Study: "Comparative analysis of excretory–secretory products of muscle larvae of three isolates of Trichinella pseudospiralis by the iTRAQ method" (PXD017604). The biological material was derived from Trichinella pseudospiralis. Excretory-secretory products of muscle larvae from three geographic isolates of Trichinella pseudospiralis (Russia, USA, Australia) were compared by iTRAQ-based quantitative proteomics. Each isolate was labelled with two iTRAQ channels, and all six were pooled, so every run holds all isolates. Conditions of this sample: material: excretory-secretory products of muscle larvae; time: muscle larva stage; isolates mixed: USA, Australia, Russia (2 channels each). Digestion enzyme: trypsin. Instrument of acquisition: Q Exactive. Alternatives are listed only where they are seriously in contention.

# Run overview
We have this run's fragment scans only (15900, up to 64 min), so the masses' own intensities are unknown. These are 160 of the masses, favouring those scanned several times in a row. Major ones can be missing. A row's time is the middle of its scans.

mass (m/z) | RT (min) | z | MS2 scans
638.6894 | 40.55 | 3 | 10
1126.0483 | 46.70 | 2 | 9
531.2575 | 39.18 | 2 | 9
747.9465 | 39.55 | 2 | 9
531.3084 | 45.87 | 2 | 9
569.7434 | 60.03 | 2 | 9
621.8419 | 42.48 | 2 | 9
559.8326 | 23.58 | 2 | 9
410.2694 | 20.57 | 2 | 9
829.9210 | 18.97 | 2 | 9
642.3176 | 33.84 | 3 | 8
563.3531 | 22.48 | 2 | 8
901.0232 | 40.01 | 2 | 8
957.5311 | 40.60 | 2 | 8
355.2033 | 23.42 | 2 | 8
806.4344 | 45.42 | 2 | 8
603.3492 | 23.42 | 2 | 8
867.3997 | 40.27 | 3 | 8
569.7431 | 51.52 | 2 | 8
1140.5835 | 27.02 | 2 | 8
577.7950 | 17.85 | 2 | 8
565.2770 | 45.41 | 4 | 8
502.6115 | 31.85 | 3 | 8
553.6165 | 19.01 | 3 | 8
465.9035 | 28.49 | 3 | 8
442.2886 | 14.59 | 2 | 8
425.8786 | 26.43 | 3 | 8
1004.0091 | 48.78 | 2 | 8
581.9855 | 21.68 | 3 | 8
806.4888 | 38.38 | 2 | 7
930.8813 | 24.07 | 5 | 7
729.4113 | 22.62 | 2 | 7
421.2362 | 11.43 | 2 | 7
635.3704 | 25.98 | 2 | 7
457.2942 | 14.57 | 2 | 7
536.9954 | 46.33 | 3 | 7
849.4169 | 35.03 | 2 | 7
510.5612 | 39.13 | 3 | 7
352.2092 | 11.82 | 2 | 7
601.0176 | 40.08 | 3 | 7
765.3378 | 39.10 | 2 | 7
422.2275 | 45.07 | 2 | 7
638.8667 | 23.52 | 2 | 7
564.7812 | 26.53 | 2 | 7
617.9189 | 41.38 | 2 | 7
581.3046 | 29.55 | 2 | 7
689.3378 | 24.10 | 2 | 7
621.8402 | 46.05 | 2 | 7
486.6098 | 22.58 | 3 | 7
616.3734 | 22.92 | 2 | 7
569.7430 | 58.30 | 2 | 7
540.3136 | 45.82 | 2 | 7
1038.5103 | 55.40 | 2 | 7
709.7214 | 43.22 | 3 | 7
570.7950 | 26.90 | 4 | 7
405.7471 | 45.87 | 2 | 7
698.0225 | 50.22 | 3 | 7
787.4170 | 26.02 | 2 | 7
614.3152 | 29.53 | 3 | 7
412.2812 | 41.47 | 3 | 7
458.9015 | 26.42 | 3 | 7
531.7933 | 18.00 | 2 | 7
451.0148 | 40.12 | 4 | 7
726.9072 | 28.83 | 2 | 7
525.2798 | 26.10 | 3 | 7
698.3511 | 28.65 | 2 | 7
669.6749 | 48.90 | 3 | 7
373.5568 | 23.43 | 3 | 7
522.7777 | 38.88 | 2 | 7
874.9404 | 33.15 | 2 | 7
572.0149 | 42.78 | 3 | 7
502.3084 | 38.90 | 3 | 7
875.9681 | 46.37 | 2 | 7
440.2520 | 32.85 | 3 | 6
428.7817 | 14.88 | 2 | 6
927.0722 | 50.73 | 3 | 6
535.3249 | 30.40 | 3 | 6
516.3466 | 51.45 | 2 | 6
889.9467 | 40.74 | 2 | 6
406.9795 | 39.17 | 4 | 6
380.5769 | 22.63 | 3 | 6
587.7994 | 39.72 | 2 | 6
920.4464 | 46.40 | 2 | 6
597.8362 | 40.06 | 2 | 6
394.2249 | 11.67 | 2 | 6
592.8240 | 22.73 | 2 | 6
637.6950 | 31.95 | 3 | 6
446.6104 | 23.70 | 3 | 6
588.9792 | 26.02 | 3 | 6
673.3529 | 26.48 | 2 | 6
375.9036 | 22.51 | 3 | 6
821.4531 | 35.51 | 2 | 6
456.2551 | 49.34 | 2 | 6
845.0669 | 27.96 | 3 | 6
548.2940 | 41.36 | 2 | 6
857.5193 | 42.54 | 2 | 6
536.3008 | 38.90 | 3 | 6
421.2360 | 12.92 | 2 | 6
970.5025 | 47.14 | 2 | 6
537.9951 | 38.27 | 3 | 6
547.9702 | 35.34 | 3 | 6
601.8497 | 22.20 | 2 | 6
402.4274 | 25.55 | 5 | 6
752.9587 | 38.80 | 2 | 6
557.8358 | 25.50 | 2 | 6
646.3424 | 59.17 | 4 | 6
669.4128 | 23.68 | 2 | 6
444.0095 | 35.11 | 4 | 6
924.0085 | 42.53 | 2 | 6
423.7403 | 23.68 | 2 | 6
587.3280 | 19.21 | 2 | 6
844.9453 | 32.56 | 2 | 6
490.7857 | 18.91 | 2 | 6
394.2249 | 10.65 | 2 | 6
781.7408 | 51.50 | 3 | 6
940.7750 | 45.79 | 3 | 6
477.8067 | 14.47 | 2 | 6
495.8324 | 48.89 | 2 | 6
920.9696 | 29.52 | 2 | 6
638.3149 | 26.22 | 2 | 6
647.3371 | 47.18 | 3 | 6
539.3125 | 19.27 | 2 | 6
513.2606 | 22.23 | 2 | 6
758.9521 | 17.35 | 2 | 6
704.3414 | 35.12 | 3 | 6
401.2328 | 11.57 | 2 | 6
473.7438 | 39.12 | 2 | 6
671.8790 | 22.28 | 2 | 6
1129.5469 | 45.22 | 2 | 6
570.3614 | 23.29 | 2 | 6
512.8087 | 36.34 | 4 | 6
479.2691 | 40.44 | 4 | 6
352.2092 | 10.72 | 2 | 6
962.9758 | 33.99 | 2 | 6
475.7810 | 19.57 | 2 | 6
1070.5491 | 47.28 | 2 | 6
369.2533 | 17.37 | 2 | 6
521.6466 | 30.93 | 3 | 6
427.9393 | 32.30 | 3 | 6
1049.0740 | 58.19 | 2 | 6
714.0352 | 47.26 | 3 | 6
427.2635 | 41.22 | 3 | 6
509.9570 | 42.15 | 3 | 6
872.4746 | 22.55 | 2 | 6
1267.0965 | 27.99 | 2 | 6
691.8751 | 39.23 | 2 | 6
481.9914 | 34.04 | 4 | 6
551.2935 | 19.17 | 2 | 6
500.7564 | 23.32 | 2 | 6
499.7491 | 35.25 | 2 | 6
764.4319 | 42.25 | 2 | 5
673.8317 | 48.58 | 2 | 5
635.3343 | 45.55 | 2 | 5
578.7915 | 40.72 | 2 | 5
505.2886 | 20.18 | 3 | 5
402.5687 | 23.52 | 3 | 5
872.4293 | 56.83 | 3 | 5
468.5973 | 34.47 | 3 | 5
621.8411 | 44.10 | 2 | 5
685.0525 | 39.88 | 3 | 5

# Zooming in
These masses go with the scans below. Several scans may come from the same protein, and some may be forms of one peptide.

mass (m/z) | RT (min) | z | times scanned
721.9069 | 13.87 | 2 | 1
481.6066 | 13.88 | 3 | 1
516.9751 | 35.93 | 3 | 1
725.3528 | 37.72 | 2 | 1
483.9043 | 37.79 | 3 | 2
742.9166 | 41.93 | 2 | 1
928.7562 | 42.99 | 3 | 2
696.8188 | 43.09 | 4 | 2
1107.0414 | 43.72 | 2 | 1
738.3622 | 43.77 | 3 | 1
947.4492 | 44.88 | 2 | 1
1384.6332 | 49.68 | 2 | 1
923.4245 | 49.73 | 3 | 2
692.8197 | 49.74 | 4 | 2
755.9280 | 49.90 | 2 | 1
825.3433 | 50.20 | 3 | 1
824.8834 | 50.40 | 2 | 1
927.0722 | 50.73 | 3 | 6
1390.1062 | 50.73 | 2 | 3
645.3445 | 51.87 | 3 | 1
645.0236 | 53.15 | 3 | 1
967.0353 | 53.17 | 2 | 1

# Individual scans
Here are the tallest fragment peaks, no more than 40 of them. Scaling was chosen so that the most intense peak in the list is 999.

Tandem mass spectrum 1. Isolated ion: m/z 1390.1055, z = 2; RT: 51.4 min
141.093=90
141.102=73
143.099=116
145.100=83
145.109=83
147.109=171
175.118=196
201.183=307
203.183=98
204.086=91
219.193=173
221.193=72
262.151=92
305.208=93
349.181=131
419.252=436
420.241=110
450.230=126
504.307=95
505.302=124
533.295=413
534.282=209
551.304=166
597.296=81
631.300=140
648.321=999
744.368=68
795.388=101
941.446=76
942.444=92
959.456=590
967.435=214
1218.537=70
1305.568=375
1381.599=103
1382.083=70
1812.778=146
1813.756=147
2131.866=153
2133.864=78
Candidate peptides:
  (+304.21)-NNN(+0.98)FGDSFGTDSGSDQSFFTSSR (uncertain, 60%)
  (+304.21)-N(+0.98)NNFGDSFGTDSGSDQSFFTSSR (outside chance, 20%)
  (+304.21)-NN(+0.98)NFGDSFGTDSGSDQSFFTSSR (outside chance, 15%)
Identified fragments for the first candidate: [(175.118, "y1"), (262.151, "y2"), (349.181, "y3"), (450.230, "y4"), (597.296, "y5"), (744.368, "y6"), (959.456, "y8"), (1218.537, "y11"), (1305.568, "y12"), (1812.778, "y17"), (2131.866, "y20"), (419.252, "b1"), (533.295, "b2"), (648.321, "b3"), (795.388, "b4"), (967.435, "b6"), (941.446, "y8-H2O"), (942.444, "y8-NH3"), (631.300, "b3-NH3"), (505.302, "a2"), (1381.599, "p-NH3(2+)")]

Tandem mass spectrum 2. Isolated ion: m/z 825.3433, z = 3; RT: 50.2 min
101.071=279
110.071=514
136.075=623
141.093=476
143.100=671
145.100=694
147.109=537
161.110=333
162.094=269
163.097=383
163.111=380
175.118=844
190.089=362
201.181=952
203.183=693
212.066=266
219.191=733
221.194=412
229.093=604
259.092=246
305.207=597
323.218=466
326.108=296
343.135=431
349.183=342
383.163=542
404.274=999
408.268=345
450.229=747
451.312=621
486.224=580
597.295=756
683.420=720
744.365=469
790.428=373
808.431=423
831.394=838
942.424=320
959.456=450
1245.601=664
Candidate peptides:
  NNNFGDSFGTDSGSDQSFFTSSR (probable, 90%)
Identified fragments: [(175.118, "y1"), (349.183, "y3"), (450.229, "y4"), (597.295, "y5"), (744.365, "y6"), (831.394, "y7"), (959.456, "y8"), (229.093, "b2"), (343.135, "b3"), (942.424, "y8-NH3"), (212.066, "b2-NH3"), (326.108, "b3-NH3"), (101.071, "Q immonium")]

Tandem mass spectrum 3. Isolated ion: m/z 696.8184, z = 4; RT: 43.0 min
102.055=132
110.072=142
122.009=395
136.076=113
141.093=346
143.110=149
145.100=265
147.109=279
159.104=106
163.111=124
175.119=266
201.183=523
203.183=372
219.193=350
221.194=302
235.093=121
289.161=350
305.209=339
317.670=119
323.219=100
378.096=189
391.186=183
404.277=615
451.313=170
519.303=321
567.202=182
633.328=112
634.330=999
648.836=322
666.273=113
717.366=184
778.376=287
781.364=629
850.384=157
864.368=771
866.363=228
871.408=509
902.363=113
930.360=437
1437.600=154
Candidate peptides:
  (+304.21)-VDDM(+15.99)C(+45.99)IGEGSDK(+304.21)PTVC(+45.99)ENR (secure, 99%)
Identified fragments: [(175.119, "y1"), (289.161, "y2"), (567.202, "y4"), (666.273, "y5"), (864.368, "y7"), (648.836, "y8(2+)"), (778.376, "y11(2+)"), (871.408, "y13(2+)"), (404.277, "b1"), (519.303, "b2"), (634.330, "b3"), (781.364, "b4"), (930.360, "b5"), (717.366, "b4-CH4SO"), (866.363, "b5-CH4SO"), (902.363, "a5"), (378.096, "internal-DDM(+15.99)"), (102.055, "E immonium"), (305.209, "cleaved tag")]

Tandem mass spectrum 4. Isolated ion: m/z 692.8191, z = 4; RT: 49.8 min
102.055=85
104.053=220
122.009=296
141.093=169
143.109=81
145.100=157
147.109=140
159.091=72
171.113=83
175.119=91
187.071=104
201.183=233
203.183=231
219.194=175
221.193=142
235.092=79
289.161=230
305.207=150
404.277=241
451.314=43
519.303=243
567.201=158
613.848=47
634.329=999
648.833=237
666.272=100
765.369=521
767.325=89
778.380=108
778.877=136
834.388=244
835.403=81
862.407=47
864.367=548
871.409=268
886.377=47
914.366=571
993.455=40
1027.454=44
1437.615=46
Relative to scan 3, the neutral mass is about 16.00 Da lighter. The peaks in common include scan 3's y1, y2, y4, y5, y7, y8(2+), y11(2+) and y13(2+). Moved by the same mass: that scan's b4 to 765.369, b5 to 914.366.
Candidate peptides:
  (+304.21)-VDDMC(+45.99)IGEGSDK(+304.21)PTVC(+45.99)ENR (secure, 99%)
Identified fragments: [(175.119, "y1"), (289.161, "y2"), (567.201, "y4"), (666.272, "y5"), (767.325, "y6"), (864.367, "y7"), (648.833, "y8(2+)"), (778.380, "y11(2+)"), (871.409, "y13(2+)"), (404.277, "b1"), (519.303, "b2"), (634.329, "b3"), (765.369, "b4"), (914.366, "b5"), (1027.454, "b6"), (834.388, "y12-NH3(2+)"), (862.407, "y13-H2O(2+)"), (993.455, "y15-H2O(2+)"), (886.377, "a5"), (171.113, "internal-IG"), (187.071, "internal-GE"), (102.055, "E immonium"), (104.053, "M immonium"), (778.877, "y11(2+)+i")]

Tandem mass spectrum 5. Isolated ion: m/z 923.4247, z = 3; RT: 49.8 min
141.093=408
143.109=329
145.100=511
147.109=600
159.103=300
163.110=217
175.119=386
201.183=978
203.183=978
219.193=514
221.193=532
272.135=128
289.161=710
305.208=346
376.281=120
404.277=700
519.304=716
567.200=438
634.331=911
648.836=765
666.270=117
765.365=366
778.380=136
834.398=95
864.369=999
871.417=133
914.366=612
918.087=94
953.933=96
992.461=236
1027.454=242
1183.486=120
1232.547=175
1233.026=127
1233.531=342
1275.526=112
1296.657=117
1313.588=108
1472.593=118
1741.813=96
Same neutral mass as scan 4, in a different charge state and at about the same time. Recurring here: that scan's y1, y2, y4, y5, y7, y8(2+), y11(2+) and y13(2+).
Candidate peptides:
  (+304.21)-VDDMC(+45.99)IGEGSDK(+304.21)PTVC(+45.99)ENR (secure, 99%)
Identified fragments: [(175.119, "y1"), (289.161, "y2"), (567.200, "y4"), (666.270, "y5"), (864.369, "y7"), (1296.657, "y8"), (648.836, "y8(2+)"), (778.380, "y11(2+)"), (1741.813, "y13"), (871.417, "y13(2+)"), (404.277, "b1"), (519.304, "b2"), (634.331, "b3"), (765.365, "b4"), (914.366, "b5"), (1027.454, "b6"), (1472.593, "b11"), (272.135, "y2-NH3"), (834.398, "y12-NH3(2+)"), (992.461, "b13-H2O(2+)"), (376.281, "a1")]

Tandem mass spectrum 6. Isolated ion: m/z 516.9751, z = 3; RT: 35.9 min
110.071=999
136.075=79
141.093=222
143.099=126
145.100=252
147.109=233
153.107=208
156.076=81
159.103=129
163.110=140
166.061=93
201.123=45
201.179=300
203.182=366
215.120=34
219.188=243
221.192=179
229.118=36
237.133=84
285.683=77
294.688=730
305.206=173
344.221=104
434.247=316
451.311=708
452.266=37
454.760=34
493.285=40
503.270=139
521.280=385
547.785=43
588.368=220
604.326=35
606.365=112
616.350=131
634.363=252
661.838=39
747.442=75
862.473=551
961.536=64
Candidate peptides:
  (+304.21)-ESILDVHK(+304.21) (secure, 99%)
Identified fragments: [(451.311, "y1"), (588.368, "y2"), (294.688, "y2(2+)"), (344.221, "y3(2+)"), (434.247, "b1"), (521.280, "b2"), (634.363, "b3"), (747.442, "b4"), (862.473, "b5"), (961.536, "b6"), (503.270, "b2-H2O"), (616.350, "b3-H2O"), (493.285, "a2"), (606.365, "a3"), (237.133, "internal-VH"), (110.071, "H immonium"), (305.206, "cleaved tag")]

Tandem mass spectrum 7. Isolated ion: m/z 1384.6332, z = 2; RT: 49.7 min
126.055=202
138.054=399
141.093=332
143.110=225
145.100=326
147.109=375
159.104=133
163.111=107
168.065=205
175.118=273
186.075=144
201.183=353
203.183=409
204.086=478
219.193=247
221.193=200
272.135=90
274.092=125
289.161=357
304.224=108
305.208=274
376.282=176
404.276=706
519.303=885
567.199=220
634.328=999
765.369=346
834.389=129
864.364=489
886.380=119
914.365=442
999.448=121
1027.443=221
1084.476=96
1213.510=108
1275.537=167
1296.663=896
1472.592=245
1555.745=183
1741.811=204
The same neutral mass as scan 5, in a different charge state and at about the same time. The peaks in common include that scan's b6, b11, y1, y2, y4, y7, y8 and y13.
Candidate peptides:
  (+304.21)-VDDMC(+45.99)IGEGSDK(+304.21)PTVC(+45.99)ENR (secure, 99%)
Identified fragments: [(175.118, "y1"), (289.161, "y2"), (567.199, "y4"), (864.364, "y7"), (1296.663, "y8"), (1555.745, "y11"), (1741.811, "y13"), (404.276, "b1"), (519.303, "b2"), (634.328, "b3"), (765.369, "b4"), (914.365, "b5"), (1027.443, "b6"), (1084.476, "b7"), (1213.510, "b8"), (1472.592, "b11"), (272.135, "y2-NH3"), (834.389, "y12-NH3(2+)"), (376.282, "a1")]

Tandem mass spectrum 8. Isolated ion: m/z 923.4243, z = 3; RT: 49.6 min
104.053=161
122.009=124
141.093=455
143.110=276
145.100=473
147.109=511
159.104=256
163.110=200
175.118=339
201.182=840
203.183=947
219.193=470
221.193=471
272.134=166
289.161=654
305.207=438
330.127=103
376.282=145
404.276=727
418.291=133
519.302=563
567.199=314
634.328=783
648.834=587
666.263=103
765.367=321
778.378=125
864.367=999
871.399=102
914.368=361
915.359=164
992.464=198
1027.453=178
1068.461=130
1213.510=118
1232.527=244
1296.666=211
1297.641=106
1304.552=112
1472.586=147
The same neutral mass as scan 7, at another charge and at about the same time. Shared peaks include scan 7's b6, b8, b11, y1, y2, y4, y7 and y8.
Candidate peptides:
  (+304.21)-VDDMC(+45.99)IGEGSDK(+304.21)PTVC(+45.99)ENR (secure, 99%)
Identified fragments: [(175.118, "y1"), (289.161, "y2"), (567.199, "y4"), (666.263, "y5"), (864.367, "y7"), (1296.666, "y8"), (648.834, "y8(2+)"), (778.378, "y11(2+)"), (871.399, "y13(2+)"), (404.276, "b1"), (519.302, "b2"), (634.328, "b3"), (765.367, "b4"), (914.368, "b5"), (1027.453, "b6"), (1213.510, "b8"), (1472.586, "b11"), (272.134, "y2-NH3"), (992.464, "b13-H2O(2+)"), (376.282, "a1"), (104.053, "M immonium")]

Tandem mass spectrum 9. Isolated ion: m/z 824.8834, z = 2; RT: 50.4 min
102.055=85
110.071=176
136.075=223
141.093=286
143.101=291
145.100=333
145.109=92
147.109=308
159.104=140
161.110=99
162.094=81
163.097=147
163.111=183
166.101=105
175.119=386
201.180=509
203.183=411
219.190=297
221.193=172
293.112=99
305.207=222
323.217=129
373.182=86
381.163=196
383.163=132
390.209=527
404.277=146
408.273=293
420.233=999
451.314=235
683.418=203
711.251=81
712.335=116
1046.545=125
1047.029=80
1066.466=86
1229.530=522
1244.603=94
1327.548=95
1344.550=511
Candidate peptides:
  (+304.21)-N(+0.98)YELLC(+45.99)GDNTR (secure, 99%)
Identified fragments: [(175.119, "y1"), (390.209, "y3"), (711.251, "y6"), (1066.466, "y9"), (1229.530, "y10"), (420.233, "b1"), (712.335, "b3"), (373.182, "y3-NH3"), (102.055, "E immonium"), (136.075, "Y immonium")]

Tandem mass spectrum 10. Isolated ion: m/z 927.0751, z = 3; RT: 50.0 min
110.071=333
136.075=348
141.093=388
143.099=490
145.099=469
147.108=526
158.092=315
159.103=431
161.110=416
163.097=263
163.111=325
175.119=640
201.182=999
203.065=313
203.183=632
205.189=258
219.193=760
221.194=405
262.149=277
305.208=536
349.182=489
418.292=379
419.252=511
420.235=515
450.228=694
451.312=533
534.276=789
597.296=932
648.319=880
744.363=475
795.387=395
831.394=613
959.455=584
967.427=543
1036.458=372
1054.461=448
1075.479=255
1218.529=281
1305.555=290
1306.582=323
Against scan 2, this peptide measures about 305.20 Da heavier. Recurring here: scan 2's y1, y3, y4, y5, y6, y7 and y8. Shifted by that mass: that scan's b2 to 534.276, b3 to 648.319.
Candidate peptides:
  (+304.21)-N(+0.98)NNFGDSFGTDSGSDQSFFTSSR (uncertain, 55%)
  (+304.21)-NN(+0.98)NFGDSFGTDSGSDQSFFTSSR (outside chance, 35%)
Identified fragments for the first candidate: [(175.119, "y1"), (262.149, "y2"), (349.182, "y3"), (450.228, "y4"), (597.296, "y5"), (744.363, "y6"), (831.394, "y7"), (959.455, "y8"), (1218.529, "y11"), (1305.555, "y12"), (420.235, "b1"), (534.276, "b2"), (648.319, "b3"), (795.387, "b4"), (967.427, "b6"), (1054.461, "b7"), (158.092, "y1-NH3"), (1036.458, "b7-H2O"), (203.065, "internal-DS"), (305.208, "cleaved tag")]

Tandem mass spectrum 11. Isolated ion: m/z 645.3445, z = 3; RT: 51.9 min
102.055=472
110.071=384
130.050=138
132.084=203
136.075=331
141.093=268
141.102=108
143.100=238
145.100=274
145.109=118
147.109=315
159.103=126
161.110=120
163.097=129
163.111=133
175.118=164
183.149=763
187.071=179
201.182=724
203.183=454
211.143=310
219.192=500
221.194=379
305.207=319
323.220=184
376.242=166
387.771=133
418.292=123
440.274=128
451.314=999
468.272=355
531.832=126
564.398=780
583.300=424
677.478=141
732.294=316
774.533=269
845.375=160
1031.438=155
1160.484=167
Candidate peptides:
  (+304.21)-YN(+0.98)C(+45.99)LEGEPILK(+304.21) (secure, 99%)
Identified fragments: [(451.314, "y1"), (564.398, "y2"), (677.478, "y3"), (774.533, "y4"), (387.771, "y4(2+)"), (468.272, "b1"), (583.300, "b2"), (732.294, "b3"), (845.375, "b4"), (1031.438, "b6"), (1160.484, "b7"), (440.274, "a1"), (102.055, "E immonium"), (136.075, "Y immonium")]

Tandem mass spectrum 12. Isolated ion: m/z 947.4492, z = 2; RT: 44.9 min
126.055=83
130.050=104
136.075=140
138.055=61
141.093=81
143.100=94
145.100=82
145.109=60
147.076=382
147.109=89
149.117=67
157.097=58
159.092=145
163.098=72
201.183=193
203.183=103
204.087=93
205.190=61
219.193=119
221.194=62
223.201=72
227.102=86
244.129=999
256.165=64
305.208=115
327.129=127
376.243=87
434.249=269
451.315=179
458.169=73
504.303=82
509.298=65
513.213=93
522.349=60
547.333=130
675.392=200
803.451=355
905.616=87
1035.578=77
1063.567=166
Candidate peptides:
  (+304.21)-EIQQPYPNNMMPQ (probable, 90%)
Identified fragments: [(147.076, "y1"), (244.129, "y2"), (434.249, "b1"), (547.333, "b2"), (675.392, "b3"), (803.451, "b4"), (1063.567, "b6"), (130.050, "y1-NH3"), (227.102, "y2-NH3"), (136.075, "Y immonium"), (305.208, "cleaved tag")]

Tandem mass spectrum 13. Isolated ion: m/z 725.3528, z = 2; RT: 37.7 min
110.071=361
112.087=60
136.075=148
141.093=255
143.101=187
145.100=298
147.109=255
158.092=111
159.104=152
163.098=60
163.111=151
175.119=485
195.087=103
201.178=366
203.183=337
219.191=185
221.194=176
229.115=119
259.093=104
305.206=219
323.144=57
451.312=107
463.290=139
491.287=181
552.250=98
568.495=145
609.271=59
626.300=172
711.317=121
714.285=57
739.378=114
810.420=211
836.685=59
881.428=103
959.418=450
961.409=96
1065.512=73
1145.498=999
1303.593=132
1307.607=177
Candidate peptides:
  (+304.21)-WC(+45.99)AIGHQER (secure, 99%)
Identified fragments: [(175.119, "y1"), (626.300, "y5"), (739.378, "y6"), (810.420, "y7"), (959.418, "y8"), (491.287, "b1"), (711.317, "b3"), (881.428, "b5"), (158.092, "y1-NH3"), (552.250, "y4-NH3"), (609.271, "y5-NH3"), (463.290, "a1"), (323.144, "internal-GHQ"), (110.071, "H immonium"), (112.087, "R-NH3 immonium")]

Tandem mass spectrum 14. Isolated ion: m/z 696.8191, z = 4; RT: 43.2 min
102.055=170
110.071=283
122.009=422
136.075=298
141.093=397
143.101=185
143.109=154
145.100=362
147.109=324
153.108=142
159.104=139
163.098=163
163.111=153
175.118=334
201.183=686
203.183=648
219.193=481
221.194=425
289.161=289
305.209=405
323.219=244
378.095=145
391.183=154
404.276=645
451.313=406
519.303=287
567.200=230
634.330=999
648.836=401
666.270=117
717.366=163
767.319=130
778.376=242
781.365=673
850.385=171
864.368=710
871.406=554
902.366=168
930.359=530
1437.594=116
Same precursor as scan 3 and at about the same time. Recurring here: that scan's y1, y2, y4, y5, y7, y8(2+), y11(2+) and y13(2+).
Candidate peptides:
  (+304.21)-VDDM(+15.99)C(+45.99)IGEGSDK(+304.21)PTVC(+45.99)ENR (secure, 99%)
Identified fragments: [(175.118, "y1"), (289.161, "y2"), (567.200, "y4"), (666.270, "y5"), (767.319, "y6"), (864.368, "y7"), (648.836, "y8(2+)"), (778.376, "y11(2+)"), (871.406, "y13(2+)"), (404.276, "b1"), (519.303, "b2"), (634.330, "b3"), (781.365, "b4"), (930.359, "b5"), (717.366, "b4-CH4SO"), (902.366, "a5"), (378.095, "internal-DDM(+15.99)"), (102.055, "E immonium"), (305.209, "cleaved tag")]

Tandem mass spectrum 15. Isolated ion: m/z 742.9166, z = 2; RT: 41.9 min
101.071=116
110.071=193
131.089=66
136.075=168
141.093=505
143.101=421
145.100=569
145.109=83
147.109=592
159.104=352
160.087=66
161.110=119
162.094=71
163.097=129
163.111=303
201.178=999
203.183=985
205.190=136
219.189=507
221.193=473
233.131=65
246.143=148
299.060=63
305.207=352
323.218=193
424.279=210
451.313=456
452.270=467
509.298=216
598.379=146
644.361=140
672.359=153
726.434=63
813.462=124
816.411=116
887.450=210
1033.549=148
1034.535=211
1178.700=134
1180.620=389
Candidate peptides:
  (+304.21)-FGYSGAFK(+304.21) (secure, 99%)
Identified fragments: [(451.313, "y1"), (598.379, "y2"), (726.434, "y4"), (813.462, "y5"), (1033.549, "y7"), (452.270, "b1"), (509.298, "b2"), (672.359, "b3"), (816.411, "b5"), (887.450, "b6"), (424.279, "a1"), (644.361, "a3"), (136.075, "Y immonium"), (305.207, "cleaved tag")]

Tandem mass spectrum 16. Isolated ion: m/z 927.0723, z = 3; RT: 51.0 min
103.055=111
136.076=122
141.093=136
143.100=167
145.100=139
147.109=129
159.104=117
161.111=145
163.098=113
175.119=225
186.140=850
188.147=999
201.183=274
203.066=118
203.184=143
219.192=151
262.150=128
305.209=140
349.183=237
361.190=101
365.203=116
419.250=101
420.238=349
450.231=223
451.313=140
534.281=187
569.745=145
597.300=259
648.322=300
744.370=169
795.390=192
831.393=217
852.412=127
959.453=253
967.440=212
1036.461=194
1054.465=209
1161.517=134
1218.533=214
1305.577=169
Relative to scan 2, this peptide measures about 305.19 Da heavier. Shared peaks include that scan's y1, y3, y4, y5, y6, y7 and y8. Moved by the same mass: scan 2's b2 to 534.281, b3 to 648.322.
Candidate peptides:
  (+304.21)-N(+0.98)NNFGDSFGTDSGSDQSFFTSSR (uncertain, 50%)
  (+304.21)-NN(+0.98)NFGDSFGTDSGSDQSFFTSSR (uncertain, 45%)
Identified fragments for the first candidate: [(175.119, "y1"), (262.150, "y2"), (349.183, "y3"), (450.231, "y4"), (597.300, "y5"), (744.370, "y6"), (831.393, "y7"), (959.453, "y8"), (1161.517, "y10"), (1218.533, "y11"), (1305.577, "y12"), (420.238, "b1"), (534.281, "b2"), (648.322, "b3"), (795.390, "b4"), (852.412, "b5"), (967.440, "b6"), (1054.465, "b7"), (1036.461, "b7-H2O"), (203.066, "internal-DS"), (305.209, "cleaved tag")]

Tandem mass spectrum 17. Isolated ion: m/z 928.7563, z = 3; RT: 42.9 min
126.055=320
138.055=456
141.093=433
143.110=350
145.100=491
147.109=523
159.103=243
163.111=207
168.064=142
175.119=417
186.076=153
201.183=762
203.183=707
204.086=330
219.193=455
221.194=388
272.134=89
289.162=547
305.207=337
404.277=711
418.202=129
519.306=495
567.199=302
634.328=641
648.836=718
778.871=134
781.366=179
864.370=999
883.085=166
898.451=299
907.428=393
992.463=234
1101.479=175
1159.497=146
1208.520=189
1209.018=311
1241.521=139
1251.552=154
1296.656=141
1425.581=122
Same neutral mass as scan 14, at another charge and at about the same time. The peaks in common include that scan's b2, b3, b4, y1, y2, y4, y7 and y8(2+).
Candidate peptides:
  (+304.21)-VDDM(+15.99)C(+45.99)IGEGSDK(+304.21)PTVC(+45.99)ENR (secure, 99%)
Identified fragments: [(175.119, "y1"), (289.162, "y2"), (418.202, "y3"), (567.199, "y4"), (864.370, "y7"), (1296.656, "y8"), (648.836, "y8(2+)"), (404.277, "b1"), (519.306, "b2"), (634.328, "b3"), (781.366, "b4"), (272.134, "y2-NH3")]

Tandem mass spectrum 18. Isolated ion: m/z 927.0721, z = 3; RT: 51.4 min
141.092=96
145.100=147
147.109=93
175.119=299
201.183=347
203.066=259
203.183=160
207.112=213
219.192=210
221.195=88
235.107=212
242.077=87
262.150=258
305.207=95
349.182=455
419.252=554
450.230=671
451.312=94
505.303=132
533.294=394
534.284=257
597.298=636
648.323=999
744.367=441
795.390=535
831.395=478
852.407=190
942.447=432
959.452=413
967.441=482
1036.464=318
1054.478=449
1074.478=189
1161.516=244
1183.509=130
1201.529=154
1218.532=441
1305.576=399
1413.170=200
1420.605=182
Compared with scan 2, the neutral mass is about 305.19 Da heavier. The peaks in common include scan 2's y1, y3, y4, y5, y6, y7 and y8. Moved by the same mass: scan 2's b3 to 648.323.
Candidate peptides:
  (+304.21)-NNN(+0.98)FGDSFGTDSGSDQSFFTSSR (uncertain, 55%)
  (+304.21)-NN(+0.98)NFGDSFGTDSGSDQSFFTSSR (uncertain, 40%)
Identified fragments for the first candidate: [(175.119, "y1"), (262.150, "y2"), (349.182, "y3"), (450.230, "y4"), (597.298, "y5"), (744.367, "y6"), (831.395, "y7"), (959.452, "y8"), (1074.478, "y9"), (1161.516, "y10"), (1218.532, "y11"), (1305.576, "y12"), (1420.605, "y13"), (419.252, "b1"), (533.294, "b2"), (648.323, "b3"), (795.390, "b4"), (852.407, "b5"), (967.441, "b6"), (1054.478, "b7"), (1201.529, "b8"), (1036.464, "b7-H2O"), (505.303, "a2"), (203.066, "internal-DS"), (207.112, "internal-SF-CO"), (235.107, "internal-SF")]

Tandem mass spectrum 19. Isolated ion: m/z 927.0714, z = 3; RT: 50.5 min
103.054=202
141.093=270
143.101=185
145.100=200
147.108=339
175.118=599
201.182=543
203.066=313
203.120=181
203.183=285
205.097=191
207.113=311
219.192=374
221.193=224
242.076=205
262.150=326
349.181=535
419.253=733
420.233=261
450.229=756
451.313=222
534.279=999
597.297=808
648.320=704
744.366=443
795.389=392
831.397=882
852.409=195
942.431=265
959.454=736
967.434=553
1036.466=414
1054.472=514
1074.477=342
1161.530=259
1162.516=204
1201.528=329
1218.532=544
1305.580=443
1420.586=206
Compared with scan 2, this peptide measures about 305.18 Da heavier. Shared peaks include that scan's y1, y3, y4, y5, y6, y7 and y8. Shifted by that mass: that scan's b2 to 534.279, b3 to 648.320.
Candidate peptides:
  (+304.21)-NN(+0.98)NFGDSFGTDSGSDQSFFTSSR (favoured, 70%)
  (+304.21)-N(+0.98)NNFGDSFGTDSGSDQSFFTSSR (outside chance, 25%)
Identified fragments for the first candidate: [(175.118, "y1"), (262.150, "y2"), (349.181, "y3"), (450.229, "y4"), (597.297, "y5"), (744.366, "y6"), (831.397, "y7"), (959.454, "y8"), (1074.477, "y9"), (1218.532, "y11"), (1305.580, "y12"), (1420.586, "y13"), (419.253, "b1"), (534.279, "b2"), (648.320, "b3"), (795.389, "b4"), (852.409, "b5"), (967.434, "b6"), (1054.472, "b7"), (1201.528, "b8"), (942.431, "y8-NH3"), (1036.466, "b7-H2O"), (203.066, "internal-DS"), (205.097, "internal-FG")]

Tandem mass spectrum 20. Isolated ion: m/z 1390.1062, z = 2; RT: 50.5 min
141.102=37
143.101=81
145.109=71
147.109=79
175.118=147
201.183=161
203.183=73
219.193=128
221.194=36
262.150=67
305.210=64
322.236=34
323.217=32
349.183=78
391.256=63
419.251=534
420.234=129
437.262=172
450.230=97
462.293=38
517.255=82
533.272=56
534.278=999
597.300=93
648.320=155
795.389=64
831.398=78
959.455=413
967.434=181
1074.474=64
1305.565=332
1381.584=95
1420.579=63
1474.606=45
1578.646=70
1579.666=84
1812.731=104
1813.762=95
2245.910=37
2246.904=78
Candidate peptides:
  (+304.21)-N(+0.98)NNFGDSFGTDSGSDQSFFTSSR (uncertain, 50%)
  (+304.21)-NN(+0.98)NFGDSFGTDSGSDQSFFTSSR (uncertain, 50%)
Identified fragments for the first candidate: [(175.118, "y1"), (262.150, "y2"), (349.183, "y3"), (450.230, "y4"), (597.300, "y5"), (831.398, "y7"), (959.455, "y8"), (1074.474, "y9"), (1305.565, "y12"), (1420.579, "y13"), (1578.646, "y15"), (1812.731, "y17"), (2245.910, "y21"), (420.234, "b1"), (534.278, "b2"), (648.320, "b3"), (795.389, "b4"), (967.434, "b6"), (1474.606, "b11"), (517.255, "b2-NH3"), (1381.584, "p-NH3(2+)"), (305.210, "cleaved tag"), (2246.904, "y21+i")]

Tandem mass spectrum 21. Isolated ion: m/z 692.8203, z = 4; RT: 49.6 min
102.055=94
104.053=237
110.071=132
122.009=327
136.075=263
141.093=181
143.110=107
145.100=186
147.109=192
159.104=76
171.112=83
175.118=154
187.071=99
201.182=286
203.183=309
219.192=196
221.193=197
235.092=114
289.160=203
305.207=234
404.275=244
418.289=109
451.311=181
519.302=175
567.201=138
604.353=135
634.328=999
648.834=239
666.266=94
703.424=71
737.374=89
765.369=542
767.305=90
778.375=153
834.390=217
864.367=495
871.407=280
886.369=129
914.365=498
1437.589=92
The same neutral mass as scan 5, in a different charge state and at about the same time. Shared peaks include that scan's y1, y2, y4, y5, y7, y8(2+), y11(2+) and y13(2+).
Candidate peptides:
  (+304.21)-VDDMC(+45.99)IGEGSDK(+304.21)PTVC(+45.99)ENR (secure, 99%)
Identified fragments: [(175.118, "y1"), (289.160, "y2"), (567.201, "y4"), (666.266, "y5"), (767.305, "y6"), (864.367, "y7"), (648.834, "y8(2+)"), (778.375, "y11(2+)"), (871.407, "y13(2+)"), (404.275, "b1"), (519.302, "b2"), (634.328, "b3"), (765.369, "b4"), (914.365, "b5"), (834.390, "y12-NH3(2+)"), (737.374, "a4"), (886.369, "a5"), (171.112, "internal-IG"), (187.071, "internal-GE"), (102.055, "E immonium"), (104.053, "M immonium")]

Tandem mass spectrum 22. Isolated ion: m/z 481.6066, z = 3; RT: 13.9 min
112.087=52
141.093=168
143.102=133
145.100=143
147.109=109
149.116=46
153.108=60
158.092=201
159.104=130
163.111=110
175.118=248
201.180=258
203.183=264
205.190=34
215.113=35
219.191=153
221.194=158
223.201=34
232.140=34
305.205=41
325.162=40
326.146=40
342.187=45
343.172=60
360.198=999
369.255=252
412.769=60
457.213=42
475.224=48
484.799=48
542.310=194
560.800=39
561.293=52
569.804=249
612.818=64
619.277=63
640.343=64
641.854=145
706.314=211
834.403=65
Candidate peptides:
  (+304.21)-K(+304.21)SGSN(+0.98)QGR (secure, 99%)
Identified fragments: [(175.118, "y1"), (232.140, "y2"), (360.198, "y3"), (475.224, "y4"), (619.277, "y6"), (706.314, "y7"), (369.255, "b1(2+)"), (412.769, "b2(2+)"), (484.799, "b4(2+)"), (542.310, "b5(2+)"), (158.092, "y1-NH3"), (215.113, "y2-NH3"), (342.187, "y3-H2O"), (343.172, "y3-NH3"), (457.213, "y4-H2O"), (112.087, "R-NH3 immonium")]

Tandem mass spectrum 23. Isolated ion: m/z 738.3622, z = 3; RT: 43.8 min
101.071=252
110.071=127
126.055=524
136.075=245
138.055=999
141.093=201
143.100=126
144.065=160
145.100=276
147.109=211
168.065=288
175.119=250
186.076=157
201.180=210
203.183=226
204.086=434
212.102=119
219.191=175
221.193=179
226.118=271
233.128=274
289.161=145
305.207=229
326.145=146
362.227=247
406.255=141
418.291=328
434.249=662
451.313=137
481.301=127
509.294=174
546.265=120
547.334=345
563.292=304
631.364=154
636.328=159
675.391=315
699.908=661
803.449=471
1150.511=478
Against scan 12, the neutral mass is about 319.18 Da heavier. The peaks in common include that scan's b1, b2, b3 and b4.
Candidate peptides:
  (+304.21)-EIQQPYPNNMMPQYR (secure, 99%)
Identified fragments: [(175.119, "y1"), (563.292, "y4"), (1150.511, "y9"), (434.249, "b1"), (547.334, "b2"), (675.391, "b3"), (803.449, "b4"), (546.265, "y4-NH3"), (406.255, "a1"), (326.145, "internal-PNN"), (101.071, "Q immonium"), (136.075, "Y immonium")]

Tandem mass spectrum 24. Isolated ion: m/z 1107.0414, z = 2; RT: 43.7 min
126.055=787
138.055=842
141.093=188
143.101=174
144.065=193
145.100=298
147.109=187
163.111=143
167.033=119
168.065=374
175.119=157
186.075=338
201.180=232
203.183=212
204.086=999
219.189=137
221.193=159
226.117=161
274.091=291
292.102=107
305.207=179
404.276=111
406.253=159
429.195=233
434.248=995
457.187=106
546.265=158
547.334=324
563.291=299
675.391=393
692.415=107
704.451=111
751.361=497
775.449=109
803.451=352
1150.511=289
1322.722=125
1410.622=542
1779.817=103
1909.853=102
The same neutral mass as scan 23, in a different charge state and at about the same time. Recurring here: that scan's b1, b2, b3, b4, y1, y4 and y9.
Candidate peptides:
  (+304.21)-EIQQPYPNNMMPQYR (secure, 99%)
Identified fragments: [(175.119, "y1"), (563.291, "y4"), (1150.511, "y9"), (1410.622, "y11"), (1779.817, "y14"), (434.248, "b1"), (547.334, "b2"), (675.391, "b3"), (803.451, "b4"), (546.265, "y4-NH3"), (406.253, "a1"), (457.187, "internal-PNNM")]

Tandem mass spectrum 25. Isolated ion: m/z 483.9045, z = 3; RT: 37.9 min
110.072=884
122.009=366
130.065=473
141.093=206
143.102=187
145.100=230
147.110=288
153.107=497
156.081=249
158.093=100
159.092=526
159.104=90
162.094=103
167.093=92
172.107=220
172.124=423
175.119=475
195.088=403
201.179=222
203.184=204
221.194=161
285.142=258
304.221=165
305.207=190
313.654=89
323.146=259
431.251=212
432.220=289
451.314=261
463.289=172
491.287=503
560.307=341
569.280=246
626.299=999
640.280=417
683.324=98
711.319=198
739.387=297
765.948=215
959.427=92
Same neutral mass as scan 13, at another charge and at about the same time. The peaks in common include that scan's b1, b3, y1, y5, y6 and y8.
Candidate peptides:
  (+304.21)-WC(+45.99)AIGHQER (secure, 99%)
Identified fragments: [(175.119, "y1"), (432.220, "y3"), (569.280, "y4"), (285.142, "y4(2+)"), (626.299, "y5"), (313.654, "y5(2+)"), (739.387, "y6"), (959.427, "y8"), (491.287, "b1"), (640.280, "b2"), (711.319, "b3"), (158.093, "y1-NH3"), (683.324, "a3"), (167.093, "internal-GH-CO"), (195.088, "internal-GH"), (323.146, "internal-GHQ"), (110.072, "H immonium"), (159.092, "W immonium")]

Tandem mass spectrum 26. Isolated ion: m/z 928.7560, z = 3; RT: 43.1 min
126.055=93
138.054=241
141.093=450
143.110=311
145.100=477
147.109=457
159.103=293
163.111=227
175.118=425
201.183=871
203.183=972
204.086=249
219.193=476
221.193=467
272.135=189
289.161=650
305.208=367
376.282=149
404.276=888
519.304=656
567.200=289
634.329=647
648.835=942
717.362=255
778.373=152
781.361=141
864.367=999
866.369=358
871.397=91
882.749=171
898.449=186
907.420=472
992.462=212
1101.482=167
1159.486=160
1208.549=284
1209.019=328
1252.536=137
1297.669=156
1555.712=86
Same precursor as scan 17 and at about the same time. The peaks in common include that scan's b2, b3, b4, y1, y2, y4, y7 and y8(2+).
Candidate peptides:
  (+304.21)-VDDM(+15.99)C(+45.99)IGEGSDK(+304.21)PTVC(+45.99)ENR (secure, 99%)
Identified fragments: [(175.118, "y1"), (289.161, "y2"), (567.200, "y4"), (864.367, "y7"), (648.835, "y8(2+)"), (1555.712, "y11"), (778.373, "y11(2+)"), (871.397, "y13(2+)"), (404.276, "b1"), (519.304, "b2"), (634.329, "b3"), (781.361, "b4"), (272.135, "y2-NH3"), (717.362, "b4-CH4SO"), (376.282, "a1"), (907.420, "p-CH4SO(3+)"), (305.208, "cleaved tag")]

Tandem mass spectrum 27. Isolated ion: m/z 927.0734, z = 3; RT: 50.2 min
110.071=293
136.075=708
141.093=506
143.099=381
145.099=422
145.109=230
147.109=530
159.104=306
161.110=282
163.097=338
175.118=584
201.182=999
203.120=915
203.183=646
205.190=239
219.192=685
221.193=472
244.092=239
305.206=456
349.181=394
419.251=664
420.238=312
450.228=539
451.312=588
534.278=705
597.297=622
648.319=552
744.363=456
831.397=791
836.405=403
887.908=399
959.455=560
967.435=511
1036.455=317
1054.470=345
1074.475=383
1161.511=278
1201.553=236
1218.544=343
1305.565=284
Relative to scan 2, the neutral mass is about 305.19 Da heavier. The peaks in common include that scan's y1, y3, y4, y5, y6, y7 and y8. Moved by the same mass: scan 2's b2 to 534.278, b3 to 648.319.
Candidate peptides:
  (+304.21)-N(+0.98)NNFGDSFGTDSGSDQSFFTSSR (favoured, 70%)
  (+304.21)-NN(+0.98)NFGDSFGTDSGSDQSFFTSSR (outside chance, 25%)
Identified fragments for the first candidate: [(175.118, "y1"), (349.181, "y3"), (450.228, "y4"), (597.297, "y5"), (744.363, "y6"), (831.397, "y7"), (959.455, "y8"), (1074.475, "y9"), (1161.511, "y10"), (1305.565, "y12"), (420.238, "b1"), (534.278, "b2"), (648.319, "b3"), (967.435, "b6"), (1054.470, "b7"), (1036.455, "b7-H2O"), (244.092, "internal-DQ")]

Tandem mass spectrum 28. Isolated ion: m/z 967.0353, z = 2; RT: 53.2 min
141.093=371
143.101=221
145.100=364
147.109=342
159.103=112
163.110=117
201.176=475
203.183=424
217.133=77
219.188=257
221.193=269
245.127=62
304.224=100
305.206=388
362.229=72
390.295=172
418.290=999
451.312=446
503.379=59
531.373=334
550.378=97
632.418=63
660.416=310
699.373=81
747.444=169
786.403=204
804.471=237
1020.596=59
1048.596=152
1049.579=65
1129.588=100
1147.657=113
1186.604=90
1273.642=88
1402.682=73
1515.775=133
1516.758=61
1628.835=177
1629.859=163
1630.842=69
Candidate peptides:
  (+304.21)-ILESGPFVSC(+45.99)VK(+304.21) (secure, 99%)
Identified fragments: [(451.312, "y1"), (550.378, "y2"), (699.373, "y3"), (786.403, "y4"), (1129.588, "y7"), (1186.604, "y8"), (1273.642, "y9"), (1402.682, "y10"), (1515.775, "y11"), (418.290, "b1"), (531.373, "b2"), (660.416, "b3"), (747.444, "b4"), (804.471, "b5"), (1147.657, "b8"), (390.295, "a1"), (503.379, "a2"), (632.418, "a3"), (305.206, "cleaved tag")]

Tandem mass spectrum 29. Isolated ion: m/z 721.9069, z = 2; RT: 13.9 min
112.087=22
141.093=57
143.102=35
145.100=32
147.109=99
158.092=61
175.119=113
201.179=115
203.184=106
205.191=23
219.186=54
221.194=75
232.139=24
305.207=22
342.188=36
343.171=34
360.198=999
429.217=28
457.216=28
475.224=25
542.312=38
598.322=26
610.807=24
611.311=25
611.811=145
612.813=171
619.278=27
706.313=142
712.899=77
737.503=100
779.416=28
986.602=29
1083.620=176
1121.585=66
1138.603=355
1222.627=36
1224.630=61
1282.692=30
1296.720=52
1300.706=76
Same neutral mass as scan 22, in a different charge state and at about the same time. Recurring here: that scan's b5(2+), y1, y2, y3, y4, y6 and y7.
Candidate peptides:
  (+304.21)-K(+304.21)SGSN(+0.98)QGR (secure, 99%)
Identified fragments: [(175.119, "y1"), (232.139, "y2"), (360.198, "y3"), (475.224, "y4"), (619.278, "y6"), (706.313, "y7"), (737.503, "b1"), (1083.620, "b5"), (542.312, "b5(2+)"), (158.092, "y1-NH3"), (342.188, "y3-H2O"), (343.171, "y3-NH3"), (457.216, "y4-H2O"), (712.899, "p-H2O(2+)"), (112.087, "R-NH3 immonium")]

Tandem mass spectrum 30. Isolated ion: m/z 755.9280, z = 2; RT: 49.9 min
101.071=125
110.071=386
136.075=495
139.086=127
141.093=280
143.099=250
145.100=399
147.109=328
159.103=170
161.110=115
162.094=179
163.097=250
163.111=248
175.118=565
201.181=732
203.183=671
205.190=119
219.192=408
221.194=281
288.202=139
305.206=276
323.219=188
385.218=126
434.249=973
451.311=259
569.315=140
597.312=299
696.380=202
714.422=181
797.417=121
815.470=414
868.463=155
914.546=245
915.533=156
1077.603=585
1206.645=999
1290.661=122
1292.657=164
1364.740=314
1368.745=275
Candidate peptides:
  (+304.21)-EYVTALQNLR (secure, 99%)
Identified fragments: [(175.118, "y1"), (288.202, "y2"), (714.422, "y6"), (815.470, "y7"), (914.546, "y8"), (1077.603, "y9"), (434.249, "b1"), (597.312, "b2"), (696.380, "b3"), (797.417, "b4"), (868.463, "b5"), (385.218, "y3-NH3"), (1206.645, "b8-NH3"), (569.315, "a2"), (101.071, "Q immonium"), (136.075, "Y immonium")]

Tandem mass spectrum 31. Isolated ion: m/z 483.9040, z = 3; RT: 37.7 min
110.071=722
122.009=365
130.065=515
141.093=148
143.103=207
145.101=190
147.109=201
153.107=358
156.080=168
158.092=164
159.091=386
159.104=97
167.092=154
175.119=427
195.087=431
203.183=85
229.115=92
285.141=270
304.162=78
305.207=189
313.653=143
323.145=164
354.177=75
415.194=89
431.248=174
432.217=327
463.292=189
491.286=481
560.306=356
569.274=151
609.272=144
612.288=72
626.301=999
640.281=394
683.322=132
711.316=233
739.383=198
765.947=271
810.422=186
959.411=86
The same neutral mass as scan 13, in a different charge state and at about the same time. The peaks in common include that scan's b1, b3, y1, y5, y6, y7 and y8.
Candidate peptides:
  (+304.21)-WC(+45.99)AIGHQER (secure, 99%)
Identified fragments: [(175.119, "y1"), (304.162, "y2"), (432.217, "y3"), (569.274, "y4"), (285.141, "y4(2+)"), (626.301, "y5"), (313.653, "y5(2+)"), (739.383, "y6"), (810.422, "y7"), (959.411, "y8"), (491.286, "b1"), (640.281, "b2"), (711.316, "b3"), (158.092, "y1-NH3"), (415.194, "y3-NH3"), (609.272, "y5-NH3"), (463.292, "a1"), (612.288, "a2"), (683.322, "a3"), (167.092, "internal-GH-CO"), (195.087, "internal-GH"), (323.145, "internal-GHQ"), (110.071, "H immonium"), (159.091, "W immonium")]

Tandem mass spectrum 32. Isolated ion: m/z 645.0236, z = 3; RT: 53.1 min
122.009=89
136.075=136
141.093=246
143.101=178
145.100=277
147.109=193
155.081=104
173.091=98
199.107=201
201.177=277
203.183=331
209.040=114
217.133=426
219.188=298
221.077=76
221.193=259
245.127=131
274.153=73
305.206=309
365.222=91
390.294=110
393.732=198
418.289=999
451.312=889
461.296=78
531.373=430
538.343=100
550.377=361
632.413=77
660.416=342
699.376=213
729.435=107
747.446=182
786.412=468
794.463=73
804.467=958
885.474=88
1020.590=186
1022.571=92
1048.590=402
Same neutral mass as scan 28, at another charge and at about the same time. Recurring here: that scan's b2, b3, b4, b5, y1, y2, y3 and y4.
Candidate peptides:
  (+304.21)-ILESGPFVSC(+45.99)VK(+304.21) (secure, 99%)
Identified fragments: [(451.312, "y1"), (550.377, "y2"), (699.376, "y3"), (786.412, "y4"), (885.474, "y5"), (418.289, "b1"), (531.373, "b2"), (660.416, "b3"), (747.446, "b4"), (804.467, "b5"), (1048.590, "b7"), (729.435, "b4-H2O"), (390.294, "a1"), (632.413, "a3"), (1020.590, "a7"), (155.081, "internal-GP"), (217.133, "internal-PF-CO"), (245.127, "internal-PF"), (305.206, "cleaved tag")]

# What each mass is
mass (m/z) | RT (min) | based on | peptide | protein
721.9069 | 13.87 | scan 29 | (+304.21)-K(+304.21)SGSN(+0.98)QGR | Uncharacterized protein (A0A0V0Y0J3)
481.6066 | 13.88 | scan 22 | (+304.21)-K(+304.21)SGSN(+0.98)QGR | Uncharacterized protein (A0A0V0Y0J3)
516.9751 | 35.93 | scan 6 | (+304.21)-ESILDVHK(+304.21) | Uncharacterized protein (A0A0V0Y0J3)
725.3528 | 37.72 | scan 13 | (+304.21)-WC(+45.99)AIGHQER | TF of Bos taurus, a contaminant
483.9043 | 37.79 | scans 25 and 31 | (+304.21)-WC(+45.99)AIGHQER | TF of Bos taurus, a contaminant
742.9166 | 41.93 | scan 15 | (+304.21)-FGYSGAFK(+304.21) | TF of Bos taurus, a contaminant
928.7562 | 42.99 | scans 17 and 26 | (+304.21)-VDDM(+15.99)C(+45.99)IGEGSDK(+304.21)PTVC(+45.99)ENR | a variant or close relative of GLIPR1L1
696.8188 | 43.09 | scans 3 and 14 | (+304.21)-VDDM(+15.99)C(+45.99)IGEGSDK(+304.21)PTVC(+45.99)ENR | a variant or close relative of GLIPR1L1
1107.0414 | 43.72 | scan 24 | (+304.21)-EIQQPYPNNMMPQYR | Uncharacterized protein (A0A0V0Y0J3)
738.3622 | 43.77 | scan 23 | (+304.21)-EIQQPYPNNMMPQYR | Uncharacterized protein (A0A0V0Y0J3)
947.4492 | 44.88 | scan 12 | (+304.21)-EIQQPYPNNMMPQ | Uncharacterized protein (A0A0V0Y0J3)
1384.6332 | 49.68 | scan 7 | (+304.21)-VDDMC(+45.99)IGEGSDK(+304.21)PTVC(+45.99)ENR | a variant or close relative of GLIPR1L1
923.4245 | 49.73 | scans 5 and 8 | (+304.21)-VDDMC(+45.99)IGEGSDK(+304.21)PTVC(+45.99)ENR | a variant or close relative of GLIPR1L1
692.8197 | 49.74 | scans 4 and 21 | (+304.21)-VDDMC(+45.99)IGEGSDK(+304.21)PTVC(+45.99)ENR | a variant or close relative of GLIPR1L1
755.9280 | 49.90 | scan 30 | (+304.21)-EYVTALQNLR | TF of Bos taurus, a contaminant
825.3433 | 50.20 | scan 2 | NNNFGDSFGTDSGSDQSFFTSSR | GLIPR1L1
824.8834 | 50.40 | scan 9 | (+304.21)-N(+0.98)YELLC(+45.99)GDNTR | TF of Bos taurus, a contaminant
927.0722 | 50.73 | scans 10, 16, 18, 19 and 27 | (+304.21)-N(+0.98)NNFGDSFGTDSGSDQSFFTSSR (site uncertain) | GLIPR1L1
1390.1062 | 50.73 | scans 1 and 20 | (+304.21)-NNN(+0.98)FGDSFGTDSGSDQSFFTSSR (site uncertain) | GLIPR1L1
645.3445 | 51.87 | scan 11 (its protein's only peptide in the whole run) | (+304.21)-YN(+0.98)C(+45.99)LEGEPILK(+304.21) | EB domain-containing protein (A0A0V1JIE8) (rests on one peptide)
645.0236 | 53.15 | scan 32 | (+304.21)-ILESGPFVSC(+45.99)VK(+304.21) | TF of Bos taurus, a contaminant
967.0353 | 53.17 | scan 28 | (+304.21)-ILESGPFVSC(+45.99)VK(+304.21) | TF of Bos taurus, a contaminant

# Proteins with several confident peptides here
- Scans 1, 2, 3, 4, 5, 7, 8, 10, 14, 16, 17, 18, 19, 20, 21, 26 and 27: 2 peptides of GLIPR1-like protein 1 (GLIPR1L1, A0A0V1FPM9) or of its close relatives.
- Scans 6, 12, 22, 23, 24 and 29: 4 peptides of Uncharacterized protein (T4E_4975, A0A0V0Y0J3). These scans cover residues 37-44, 70-77 and 127-141 of its 199 residues.
- Scans 9, 13, 15, 25, 28, 30, 31 and 32: 5 peptides of Serotransferrin (TF, Q29443, Bos taurus), a common contaminant. These scans cover residues 48-59, 209-216, 245-255, 341-350 and 366-374 of its 704 residues.